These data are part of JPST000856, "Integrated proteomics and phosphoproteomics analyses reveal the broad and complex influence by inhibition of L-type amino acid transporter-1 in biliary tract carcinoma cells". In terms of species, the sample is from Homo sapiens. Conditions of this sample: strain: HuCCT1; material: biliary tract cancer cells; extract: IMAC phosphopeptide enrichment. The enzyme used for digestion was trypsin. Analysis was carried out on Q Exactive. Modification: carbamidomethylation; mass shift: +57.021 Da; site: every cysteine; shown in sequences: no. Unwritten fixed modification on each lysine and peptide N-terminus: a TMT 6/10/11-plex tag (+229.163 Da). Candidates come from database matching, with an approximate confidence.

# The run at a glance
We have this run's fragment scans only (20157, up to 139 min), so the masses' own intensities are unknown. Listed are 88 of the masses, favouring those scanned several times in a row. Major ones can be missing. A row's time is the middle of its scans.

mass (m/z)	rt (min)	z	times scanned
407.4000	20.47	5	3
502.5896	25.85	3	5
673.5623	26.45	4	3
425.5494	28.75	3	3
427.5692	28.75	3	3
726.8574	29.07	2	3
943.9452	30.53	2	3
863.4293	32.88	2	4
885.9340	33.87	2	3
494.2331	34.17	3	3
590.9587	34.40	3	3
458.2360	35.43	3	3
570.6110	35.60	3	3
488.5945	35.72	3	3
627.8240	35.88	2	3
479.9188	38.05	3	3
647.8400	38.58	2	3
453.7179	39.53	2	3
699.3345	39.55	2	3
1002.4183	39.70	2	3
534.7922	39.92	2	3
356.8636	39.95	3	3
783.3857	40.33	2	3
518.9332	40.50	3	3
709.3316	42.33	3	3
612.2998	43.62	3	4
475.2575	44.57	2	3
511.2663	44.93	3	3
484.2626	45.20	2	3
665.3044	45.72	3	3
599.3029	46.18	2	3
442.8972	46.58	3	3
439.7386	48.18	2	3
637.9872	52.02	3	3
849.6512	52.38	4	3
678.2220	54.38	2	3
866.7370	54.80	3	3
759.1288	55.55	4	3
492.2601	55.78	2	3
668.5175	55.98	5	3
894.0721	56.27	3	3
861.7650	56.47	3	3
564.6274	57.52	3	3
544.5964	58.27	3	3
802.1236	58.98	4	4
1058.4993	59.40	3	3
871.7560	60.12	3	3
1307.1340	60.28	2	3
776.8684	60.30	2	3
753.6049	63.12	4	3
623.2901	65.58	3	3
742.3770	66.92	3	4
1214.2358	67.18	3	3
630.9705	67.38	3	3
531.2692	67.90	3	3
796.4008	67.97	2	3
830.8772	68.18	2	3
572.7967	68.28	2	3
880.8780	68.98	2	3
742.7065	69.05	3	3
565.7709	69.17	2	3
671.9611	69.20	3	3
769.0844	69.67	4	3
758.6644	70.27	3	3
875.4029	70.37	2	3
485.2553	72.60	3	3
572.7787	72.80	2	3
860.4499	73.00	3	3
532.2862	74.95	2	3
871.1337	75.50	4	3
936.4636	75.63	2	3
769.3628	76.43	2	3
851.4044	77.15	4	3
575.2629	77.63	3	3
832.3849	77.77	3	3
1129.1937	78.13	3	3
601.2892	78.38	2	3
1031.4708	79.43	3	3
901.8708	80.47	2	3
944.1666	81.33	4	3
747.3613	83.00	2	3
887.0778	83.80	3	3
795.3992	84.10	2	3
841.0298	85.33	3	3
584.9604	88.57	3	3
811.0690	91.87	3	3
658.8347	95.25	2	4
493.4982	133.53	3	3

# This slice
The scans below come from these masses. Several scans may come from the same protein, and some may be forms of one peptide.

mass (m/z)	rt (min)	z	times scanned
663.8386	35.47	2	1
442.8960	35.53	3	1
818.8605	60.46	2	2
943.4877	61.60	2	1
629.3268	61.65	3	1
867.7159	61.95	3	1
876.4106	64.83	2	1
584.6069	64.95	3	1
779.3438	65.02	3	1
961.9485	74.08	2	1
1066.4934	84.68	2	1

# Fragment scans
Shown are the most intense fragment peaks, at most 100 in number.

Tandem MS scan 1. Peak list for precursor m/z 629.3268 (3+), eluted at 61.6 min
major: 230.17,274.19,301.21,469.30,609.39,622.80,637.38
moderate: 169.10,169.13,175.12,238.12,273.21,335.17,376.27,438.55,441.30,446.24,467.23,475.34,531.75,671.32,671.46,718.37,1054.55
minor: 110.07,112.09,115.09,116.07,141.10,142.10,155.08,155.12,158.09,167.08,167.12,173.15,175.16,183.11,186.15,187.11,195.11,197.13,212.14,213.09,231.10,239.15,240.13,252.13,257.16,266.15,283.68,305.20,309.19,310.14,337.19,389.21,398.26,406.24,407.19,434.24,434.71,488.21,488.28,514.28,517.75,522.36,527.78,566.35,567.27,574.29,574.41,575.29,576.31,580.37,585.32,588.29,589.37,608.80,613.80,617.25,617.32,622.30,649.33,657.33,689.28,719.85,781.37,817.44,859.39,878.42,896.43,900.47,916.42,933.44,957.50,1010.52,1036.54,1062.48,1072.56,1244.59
First choice: APAPAPPGTVT[+79.9663]Q[+0.9840]VDVR
Match confidence: strong, 90%
Protein: Epidermal growth factor receptor kinase substrate 8 (EPS8, Q12929)
What each peak is:
* 274.19 = y2+
* 469.30 = b3+
* 637.38 = b5+
* 301.21 = b1+
* 609.39 = a5+
* 230.17 = whole tag
* 175.12 = y1+
* 273.21 = a1+
* 1054.55 = y10-H3PO4+
* 441.30 = a3+
* 169.10 = internal PA
* 398.26 = b2+
* 957.50 = y9-H3PO4+
* 337.19 = internal PAPA
* 566.35 = b4+
* 266.15 = internal PAP
* 141.10 = internal PA-CO
* 257.16 = y2-NH3+
* 158.09 = y1-NH3+
* 488.28 = y4+
* 900.47 = y8-H3PO4+
* 195.11 = y3++
* 252.13 = internal PPG
* 155.08 = internal PG
* 617.32 = y5+
* 434.24 = internal PAPAP
* 240.13 = internal APA
* 389.21 = y3+
* 527.78 = y10-H3PO4++
* 576.31 = y11-H3PO4++
* 112.09 = imm R-NH3

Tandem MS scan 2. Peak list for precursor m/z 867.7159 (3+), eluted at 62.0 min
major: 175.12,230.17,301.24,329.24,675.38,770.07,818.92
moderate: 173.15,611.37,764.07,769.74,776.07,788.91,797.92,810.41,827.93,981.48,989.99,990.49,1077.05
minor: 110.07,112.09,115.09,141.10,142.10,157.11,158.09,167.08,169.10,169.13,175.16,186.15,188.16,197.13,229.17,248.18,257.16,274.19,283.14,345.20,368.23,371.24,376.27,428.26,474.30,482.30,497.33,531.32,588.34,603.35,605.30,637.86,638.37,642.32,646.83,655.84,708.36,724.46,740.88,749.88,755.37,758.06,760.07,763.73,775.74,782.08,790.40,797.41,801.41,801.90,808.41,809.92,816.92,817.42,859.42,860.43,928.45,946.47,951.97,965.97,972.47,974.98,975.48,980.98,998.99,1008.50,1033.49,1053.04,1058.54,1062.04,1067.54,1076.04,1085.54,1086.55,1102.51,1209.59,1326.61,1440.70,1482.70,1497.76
First choice: VPANIT[+79.9663]RQNS[+79.9663]SSS[+79.9663]DSGGSIVR
Match confidence: moderate, 65%
Close rivals: VPANIT[+79.9663]RQNS[+79.9663]SS[+79.9663]SDSGGSIVR - very weak, 20%; VPANIT[+79.9663]RQNSS[+79.9663]SS[+79.9663]DSGGSIVR - very weak, 5%
The peaks do not settle the modification site.
Protein: Epidermal growth factor receptor kinase substrate 8 (EPS8, Q12929)
What each peak is (first sequence):
* 230.17 = whole tag
* 329.24 = b1+
* 301.24 = a1+
* 675.38 = y7+
* 175.12 = y1+
* 611.37 = b4+
* 112.09 = imm R-NH3
* 283.14 = internal PAN
* 158.09 = y1-NH3+
* 257.16 = y2-NH3+
* 790.40 = y8+
* 588.34 = y6+
* 1033.49 = y11-H3PO4+
* 482.30 = b7-H3PO4++
* 497.33 = b3+
* 274.19 = y2+
* 157.11 = y1-H2O+
* 603.35 = b9-H3PO4++
* 474.30 = y4+
* 859.42 = y9-H3PO4+
* 724.46 = b5+
* 531.32 = y5+

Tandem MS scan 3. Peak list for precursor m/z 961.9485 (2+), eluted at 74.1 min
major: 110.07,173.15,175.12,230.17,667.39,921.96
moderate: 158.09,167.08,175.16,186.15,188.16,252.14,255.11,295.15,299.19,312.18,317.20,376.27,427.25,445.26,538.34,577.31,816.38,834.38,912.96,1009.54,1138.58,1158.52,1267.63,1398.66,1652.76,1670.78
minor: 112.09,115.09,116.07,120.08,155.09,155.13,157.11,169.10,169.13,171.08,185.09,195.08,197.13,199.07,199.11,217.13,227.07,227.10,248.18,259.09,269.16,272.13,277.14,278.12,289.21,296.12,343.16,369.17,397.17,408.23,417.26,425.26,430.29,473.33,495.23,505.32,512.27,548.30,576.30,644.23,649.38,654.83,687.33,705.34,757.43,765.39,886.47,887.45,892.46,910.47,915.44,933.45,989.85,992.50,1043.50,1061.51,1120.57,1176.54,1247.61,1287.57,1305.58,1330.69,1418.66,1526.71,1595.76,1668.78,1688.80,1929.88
First choice: S[+79.9663]QMEEVQDELIHR
Match confidence: very strong, 99%
Protein: Epidermal growth factor receptor kinase substrate 8 (EPS8, Q12929)
What each peak is:
* 230.17 = whole tag
* 175.12 = y1+
* 110.07 = imm H
* 667.39 = y5+
* 912.96 = precursor-H3PO4++
* 538.34 = y4+
* 1009.54 = y8+
* 295.15 = y2-NH3+
* 427.25 = b2-H3PO4+
* 158.09 = y1-NH3+
* 816.38 = b5-H3PO4+
* 1158.52 = b8-H3PO4+
* 1398.66 = y11+
* 1138.58 = y9+
* 1267.63 = y10+
* 312.18 = y2+
* 397.17 = b1+
* 687.33 = b4-H3PO4+
* 425.26 = y3+
* 1120.57 = y9-H2O+
* 1043.50 = b7-H3PO4+
* 157.11 = y1-H2O+
* 649.38 = y5-H2O+
* 1526.71 = y12+
* 915.44 = b6-H3PO4+
* 910.47 = y7+
* 1287.57 = b9-H3PO4+
* 408.23 = y3-NH3+
* 992.50 = y8-NH3+
* 892.46 = y7-H2O+
* 112.09 = imm R-NH3
* 369.17 = a1+
* 765.39 = y6-NH3+
* 343.16 = internal VQD

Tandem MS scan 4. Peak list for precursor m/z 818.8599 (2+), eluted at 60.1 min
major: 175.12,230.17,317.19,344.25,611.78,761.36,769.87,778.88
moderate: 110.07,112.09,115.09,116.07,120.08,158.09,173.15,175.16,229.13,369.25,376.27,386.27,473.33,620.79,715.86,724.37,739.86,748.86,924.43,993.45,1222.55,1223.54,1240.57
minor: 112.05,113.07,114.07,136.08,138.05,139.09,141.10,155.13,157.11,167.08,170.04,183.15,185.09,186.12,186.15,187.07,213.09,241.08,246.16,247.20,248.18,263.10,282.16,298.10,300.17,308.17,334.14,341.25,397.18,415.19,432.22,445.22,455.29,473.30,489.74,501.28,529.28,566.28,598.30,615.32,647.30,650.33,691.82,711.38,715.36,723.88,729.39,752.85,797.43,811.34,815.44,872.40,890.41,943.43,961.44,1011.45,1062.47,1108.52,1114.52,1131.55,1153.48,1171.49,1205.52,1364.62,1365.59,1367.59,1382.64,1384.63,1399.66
First choice: S[+79.9663]CGVIS[+79.9663]MPVAAR
Match confidence: strong, 90%
Protein: Trafficking protein particle complex subunit 10 (TRAPPC10, P48553)
What each peak is:
* 317.19 = y3+
* 230.17 = whole tag
* 175.12 = y1+
* 769.87 = precursor-H3PO4++
* 611.78 = y11-H2O++
* 158.09 = y1-NH3+
* 620.79 = y11++
* 1222.55 = b9-H3PO4+
* 1240.57 = y11+
* 112.09 = imm R-NH3
* 229.13 = y2-NH3+
* 1223.54 = y11-NH3+
* 924.43 = y8+
* 615.32 = b4-H3PO4+
* 300.17 = y3-NH3+
* 811.34 = y7+
* 397.18 = y7-H2O++
* 157.11 = y1-H2O+
* 1364.62 = b11-H3PO4+
* 246.16 = y2+

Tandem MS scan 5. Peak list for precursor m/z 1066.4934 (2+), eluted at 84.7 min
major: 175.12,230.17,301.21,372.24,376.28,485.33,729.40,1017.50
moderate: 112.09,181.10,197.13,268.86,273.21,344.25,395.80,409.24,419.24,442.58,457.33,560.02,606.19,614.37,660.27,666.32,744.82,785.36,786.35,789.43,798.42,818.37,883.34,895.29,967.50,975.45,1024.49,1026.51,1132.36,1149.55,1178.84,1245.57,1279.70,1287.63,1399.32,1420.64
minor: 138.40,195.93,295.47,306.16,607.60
First choice: AALEDS[+79.9663]SGSSELQEIMR
Match confidence: weak, 55%
Close rivals: AALEDSS[+79.9663]GSSELQEIMR - weak, 40%
The peaks do not settle the modification site.
Protein: Epidermal growth factor receptor kinase substrate 8 (EPS8, Q12929)
What each peak is (first sequence):
* 230.17 = whole tag
* 301.21 = b1+
* 372.24 = b2+
* 1017.50 = precursor-H3PO4++
* 175.12 = y1+
* 729.40 = b5+
* 485.33 = b3+
* 273.21 = a1+
* 344.25 = a2+
* 1245.57 = b11-H3PO4+
* 614.37 = b4+
* 1420.64 = y13-H3PO4+
* 457.33 = a3+
* 789.43 = y6+
* 1149.55 = y10+
* 798.42 = b6-H3PO4+
* 419.24 = y3+
* 112.09 = imm R-NH3
* 306.16 = y2+

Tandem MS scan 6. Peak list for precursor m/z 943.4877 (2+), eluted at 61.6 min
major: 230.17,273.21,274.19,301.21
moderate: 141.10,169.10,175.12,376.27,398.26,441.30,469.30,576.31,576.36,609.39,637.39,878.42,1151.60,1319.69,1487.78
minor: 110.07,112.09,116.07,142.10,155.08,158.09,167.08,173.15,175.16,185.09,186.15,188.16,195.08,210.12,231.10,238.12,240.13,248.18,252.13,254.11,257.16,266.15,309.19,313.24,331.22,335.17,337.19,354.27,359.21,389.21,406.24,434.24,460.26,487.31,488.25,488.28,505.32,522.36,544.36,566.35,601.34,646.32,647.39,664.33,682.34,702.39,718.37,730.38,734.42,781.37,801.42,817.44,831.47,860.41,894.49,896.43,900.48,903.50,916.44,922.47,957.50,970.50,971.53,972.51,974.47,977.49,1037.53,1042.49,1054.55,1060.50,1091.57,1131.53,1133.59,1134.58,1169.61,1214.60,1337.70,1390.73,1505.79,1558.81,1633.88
The same neutral mass as scan 1, in a different charge state and at about the same time. Shared peaks include that scan's b2+, b3+, b4+, b5+, y1+, y2+, y3+ and y4+.
First choice: APAPAPPGTVT[+79.9663]Q[+0.9840]VDVR
Match confidence: strong, 90%
Protein: Epidermal growth factor receptor kinase substrate 8 (EPS8, Q12929)
What each peak is:
* 230.17 = whole tag
* 274.19 = y2+
* 301.21 = b1+
* 273.21 = a1+
* 637.39 = b5+
* 469.30 = b3+
* 175.12 = y1+
* 1151.60 = y11-H3PO4+
* 169.10 = internal PA
* 441.30 = a3+
* 609.39 = a5+
* 141.10 = internal PA-CO
* 1487.78 = y15-H3PO4+
* 1319.69 = y13-H3PO4+
* 398.26 = b2+
* 576.31 = y11-H3PO4++
* 1054.55 = y10-H3PO4+
* 337.19 = internal PAPA
* 257.16 = y2-NH3+
* 894.49 = precursor-H3PO4++
* 266.15 = internal PAP
* 434.24 = internal PAPAP
* 240.13 = internal APA
* 957.50 = y9-H3PO4+
* 158.09 = y1-NH3+
* 488.28 = y4+
* 1390.73 = y14-H3PO4+
* 900.48 = y8-H3PO4+
* 112.09 = imm R-NH3
* 252.13 = internal PPG
* 566.35 = b4+
* 389.21 = y3+
* 155.08 = internal PG

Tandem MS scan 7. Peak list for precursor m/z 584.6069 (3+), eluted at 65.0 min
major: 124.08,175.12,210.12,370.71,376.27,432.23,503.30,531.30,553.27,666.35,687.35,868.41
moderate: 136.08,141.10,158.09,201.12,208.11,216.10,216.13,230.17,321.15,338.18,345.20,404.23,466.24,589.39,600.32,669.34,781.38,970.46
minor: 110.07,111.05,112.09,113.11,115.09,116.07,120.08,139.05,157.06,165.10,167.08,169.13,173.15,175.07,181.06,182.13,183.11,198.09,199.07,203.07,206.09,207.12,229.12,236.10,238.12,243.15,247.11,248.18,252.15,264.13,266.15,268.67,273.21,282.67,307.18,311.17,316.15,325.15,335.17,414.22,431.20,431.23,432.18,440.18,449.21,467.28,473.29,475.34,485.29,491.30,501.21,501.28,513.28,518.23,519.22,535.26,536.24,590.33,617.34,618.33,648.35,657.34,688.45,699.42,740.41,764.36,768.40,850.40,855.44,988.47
First choice: DSVSS[+79.9663]VSDISQYR
Match confidence: strong, 95%
Close rivals: DSVS[+79.9663]SVSDISQYR - very weak, 5%
The peaks do not settle the modification site.
Protein: Epidermal growth factor receptor kinase substrate 8 (EPS8, Q12929)
What each peak is (first sequence):
* 432.23 = b2+
* 553.27 = y4+
* 531.30 = b3+
* 666.35 = y5+
* 687.35 = b5-H3PO4+
* 503.30 = a3+
* 868.41 = y7+
* 175.12 = y1+
* 345.20 = b1+
* 136.08 = imm Y
* 781.38 = y6+
* 404.23 = a2+
* 230.17 = whole tag
* 321.15 = y2-NH3+
* 600.32 = b4-H2O+
* 338.18 = y2+
* 216.10 = internal SQ
* 201.12 = internal IS
* 158.09 = y1-NH3+
* 466.24 = y3+
* 513.28 = b3-H2O+
* 536.24 = y4-NH3+
* 414.22 = b2-H2O+
* 449.21 = y3-NH3+
* 618.33 = b4+
* 850.40 = y7-H2O+
* 203.07 = internal SD
* 316.15 = internal SDI
* 112.09 = imm R-NH3
* 229.12 = internal DI
* 590.33 = a4+
* 183.11 = internal IS-H2O
* 648.35 = y5-H2O+
* 988.47 = b8-H3PO4+
* 764.36 = y6-NH3+
* 535.26 = y4-H2O+
* 175.07 = internal SD-CO
* 198.09 = internal SQ-H2O

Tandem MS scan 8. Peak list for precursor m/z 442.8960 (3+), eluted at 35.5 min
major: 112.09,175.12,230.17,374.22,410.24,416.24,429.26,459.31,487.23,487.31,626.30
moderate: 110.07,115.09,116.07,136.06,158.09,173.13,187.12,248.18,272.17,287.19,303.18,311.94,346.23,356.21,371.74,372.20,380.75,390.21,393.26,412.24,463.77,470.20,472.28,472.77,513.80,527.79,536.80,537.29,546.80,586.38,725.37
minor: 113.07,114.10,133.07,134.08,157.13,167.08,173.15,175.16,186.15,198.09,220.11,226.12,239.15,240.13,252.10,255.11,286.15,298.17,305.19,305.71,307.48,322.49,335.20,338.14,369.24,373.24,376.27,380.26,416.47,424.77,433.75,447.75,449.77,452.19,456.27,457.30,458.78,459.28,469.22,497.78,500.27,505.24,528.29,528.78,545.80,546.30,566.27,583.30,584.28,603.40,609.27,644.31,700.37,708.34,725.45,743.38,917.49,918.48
First choice: GSIVRDS[+79.9663]QR
Match confidence: very strong, 99%
Protein: Epidermal growth factor receptor kinase substrate 8 (EPS8, Q12929)
What each peak is:
* 374.22 = b2+
* 487.31 = b3+
* 175.12 = y1+
* 410.24 = precursor-H3PO4+++
* 230.17 = whole tag
* 459.31 = a3+
* 487.23 = y4-H3PO4+
* 112.09 = imm R-NH3
* 429.26 = b6++
* 346.23 = a2+
* 372.20 = y3-H3PO4+
* 586.38 = b4+
* 463.77 = b7-H3PO4++
* 158.09 = y1-NH3+
* 303.18 = y2+
* 287.19 = b1+
* 371.74 = b5++
* 527.79 = b8-H3PO4++
* 356.21 = b2-H2O+
* 286.15 = y2-NH3+
* 725.45 = b5-NH3+

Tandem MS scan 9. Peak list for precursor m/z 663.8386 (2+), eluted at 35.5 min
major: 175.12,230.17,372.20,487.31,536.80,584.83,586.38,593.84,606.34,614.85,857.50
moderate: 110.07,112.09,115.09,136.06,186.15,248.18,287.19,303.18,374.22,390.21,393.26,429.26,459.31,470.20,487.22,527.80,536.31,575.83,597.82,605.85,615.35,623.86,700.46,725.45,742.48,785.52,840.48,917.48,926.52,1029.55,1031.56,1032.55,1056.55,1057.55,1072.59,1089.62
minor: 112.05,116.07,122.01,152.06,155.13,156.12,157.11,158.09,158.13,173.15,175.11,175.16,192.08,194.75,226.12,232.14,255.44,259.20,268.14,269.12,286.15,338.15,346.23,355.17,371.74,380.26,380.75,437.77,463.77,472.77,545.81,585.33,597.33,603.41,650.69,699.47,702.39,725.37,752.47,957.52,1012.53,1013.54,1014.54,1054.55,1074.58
The same neutral mass as scan 8, at another charge and at about the same time. Recurring here: scan 8's b1+, b2+, b3+, b4+, b5++, b6++, y1+ and y2+.
First choice: GSIVRDS[+79.9663]QR
Match confidence: very strong, 99%
Protein: Epidermal growth factor receptor kinase substrate 8 (EPS8, Q12929)
What each peak is:
* 614.85 = precursor-H3PO4++
* 372.20 = y3-H3PO4+
* 175.12 = y1+
* 230.17 = whole tag
* 857.50 = b6+
* 586.38 = b4+
* 487.31 = b3+
* 429.26 = b6++
* 374.22 = b2+
* 840.48 = b6-NH3+
* 112.09 = imm R-NH3
* 303.18 = y2+
* 725.45 = b5-NH3+
* 527.80 = b8-H3PO4++
* 287.19 = b1+
* 742.48 = b5+
* 459.31 = a3+
* 487.22 = y4-H3PO4+
* 926.52 = b7-H3PO4+
* 371.74 = b5++
* 463.77 = b7-H3PO4++
* 157.11 = y1-H2O+
* 346.23 = a2+
* 158.09 = y1-NH3+
* 286.15 = y2-NH3+
* 259.20 = a1+

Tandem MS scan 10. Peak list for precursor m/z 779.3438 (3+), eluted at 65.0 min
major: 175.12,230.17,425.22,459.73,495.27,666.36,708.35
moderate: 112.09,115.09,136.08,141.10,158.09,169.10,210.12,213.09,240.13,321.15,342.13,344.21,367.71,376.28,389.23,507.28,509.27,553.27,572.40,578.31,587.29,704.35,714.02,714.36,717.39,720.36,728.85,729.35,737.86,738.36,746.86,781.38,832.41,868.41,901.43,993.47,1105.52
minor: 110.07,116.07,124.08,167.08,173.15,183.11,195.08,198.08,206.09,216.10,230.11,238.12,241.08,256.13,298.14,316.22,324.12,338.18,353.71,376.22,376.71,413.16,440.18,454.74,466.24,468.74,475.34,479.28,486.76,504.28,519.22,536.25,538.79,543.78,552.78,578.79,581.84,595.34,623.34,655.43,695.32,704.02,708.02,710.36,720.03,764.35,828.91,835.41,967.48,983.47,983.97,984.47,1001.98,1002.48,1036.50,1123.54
Compared with scan 7, this peptide measures about 584.21 Da heavier. Shared peaks include that scan's y1+, y2+, y3+, y4+, y5+, y6+ and y7+.
First choice: NYARDS[+79.9663]VSS[+79.9663]VSDISQYR
Match confidence: strong, 95%
Protein: Epidermal growth factor receptor kinase substrate 8 (EPS8, Q12929)
What each peak is:
* 459.73 = b6-H3PO4++
* 666.36 = y5+
* 425.22 = b5++
* 230.17 = whole tag
* 175.12 = y1+
* 507.28 = b2+
* 136.08 = imm Y
* 578.31 = b3+
* 868.41 = y7+
* 344.21 = b1+
* 553.27 = y4+
* 321.15 = y2-NH3+
* 367.71 = b4++
* 509.27 = b7-H3PO4++
* 158.09 = y1-NH3+
* 717.39 = b4-NH3+
* 781.38 = y6+
* 832.41 = b5-NH3+
* 112.09 = imm R-NH3
* 1036.50 = y9-H3PO4+
* 967.48 = y8+
* 479.28 = a2+
* 1123.54 = y10-H3PO4+
* 338.18 = y2+
* 216.10 = internal SQ
* 536.25 = y4-NH3+
* 466.24 = y3+
* 552.78 = b8-H3PO4++
* 316.22 = a1+
* 764.35 = y6-NH3+

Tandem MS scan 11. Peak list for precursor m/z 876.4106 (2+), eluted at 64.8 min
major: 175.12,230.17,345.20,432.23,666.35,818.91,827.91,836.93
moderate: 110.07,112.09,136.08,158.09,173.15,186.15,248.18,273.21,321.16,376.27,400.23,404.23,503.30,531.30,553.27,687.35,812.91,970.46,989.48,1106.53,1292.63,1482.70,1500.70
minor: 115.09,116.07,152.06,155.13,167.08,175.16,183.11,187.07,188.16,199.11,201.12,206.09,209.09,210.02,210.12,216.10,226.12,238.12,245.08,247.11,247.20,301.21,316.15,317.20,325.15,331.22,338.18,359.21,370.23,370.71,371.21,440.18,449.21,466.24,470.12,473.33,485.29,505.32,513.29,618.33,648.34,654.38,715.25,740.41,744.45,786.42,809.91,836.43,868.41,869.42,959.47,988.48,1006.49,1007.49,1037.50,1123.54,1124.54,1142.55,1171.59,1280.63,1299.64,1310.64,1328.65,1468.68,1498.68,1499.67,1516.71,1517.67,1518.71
The same neutral mass as scan 7, at another charge and at about the same time. Shared peaks include scan 7's b3+, b4+, y1+, y2+, y3+, y4+, y5+ and y7+.
First choice: DSVSS[+79.9663]VSDISQYR
Match confidence: strong, 90%
Close rivals: DSVS[+79.9663]SVSDISQYR - very weak, 5%
The peaks do not settle the modification site.
Protein: Epidermal growth factor receptor kinase substrate 8 (EPS8, Q12929)
What each peak is (first sequence):
* 230.17 = whole tag
* 175.12 = y1+
* 666.35 = y5+
* 432.23 = b2+
* 345.20 = b1+
* 531.30 = b3+
* 136.08 = imm Y
* 158.09 = y1-NH3+
* 404.23 = a2+
* 503.30 = a3+
* 321.16 = y2-NH3+
* 687.35 = b5-H3PO4+
* 112.09 = imm R-NH3
* 553.27 = y4+
* 618.33 = b4+
* 786.42 = b6-H3PO4+
* 513.29 = b3-H2O+
* 648.34 = y5-H2O+
* 338.18 = y2+
* 466.24 = y3+
* 988.48 = b8-H3PO4+
* 868.41 = y7+
* 449.21 = y3-NH3+
* 317.20 = a1+
* 1123.54 = y10-H3PO4+
* 316.15 = internal SDI

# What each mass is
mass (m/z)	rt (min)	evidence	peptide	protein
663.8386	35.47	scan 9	GSIVRDS[+79.9663]QR	EPS8
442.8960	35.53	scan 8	GSIVRDS[+79.9663]QR	EPS8
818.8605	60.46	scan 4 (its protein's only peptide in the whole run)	S[+79.9663]CGVIS[+79.9663]MPVAAR	TRAPPC10 (rests on one peptide)
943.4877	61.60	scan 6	APAPAPPGTVT[+79.9663]Q[+0.9840]VDVR	EPS8
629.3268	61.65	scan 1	APAPAPPGTVT[+79.9663]Q[+0.9840]VDVR	EPS8
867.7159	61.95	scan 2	VPANIT[+79.9663]RQNS[+79.9663]SSS[+79.9663]DSGGSIVR (site uncertain)	EPS8
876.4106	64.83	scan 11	DSVSS[+79.9663]VSDISQYR (site uncertain)	EPS8
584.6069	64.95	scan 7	DSVSS[+79.9663]VSDISQYR (site uncertain)	EPS8
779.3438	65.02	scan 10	NYARDS[+79.9663]VSS[+79.9663]VSDISQYR	EPS8
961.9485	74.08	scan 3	S[+79.9663]QMEEVQDELIHR	EPS8
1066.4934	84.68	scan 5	AALEDS[+79.9663]SGSSELQEIMR (site uncertain)	EPS8

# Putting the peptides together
- Scans 1, 2, 3, 5, 6, 7, 8, 9, 10 and 11: 7 peptides of Epidermal growth factor receptor kinase substrate 8 (EPS8, Q12929). These scans cover residues 50-66, 215-230, 650-674, 685-697 and 782-798 of its 822 residues.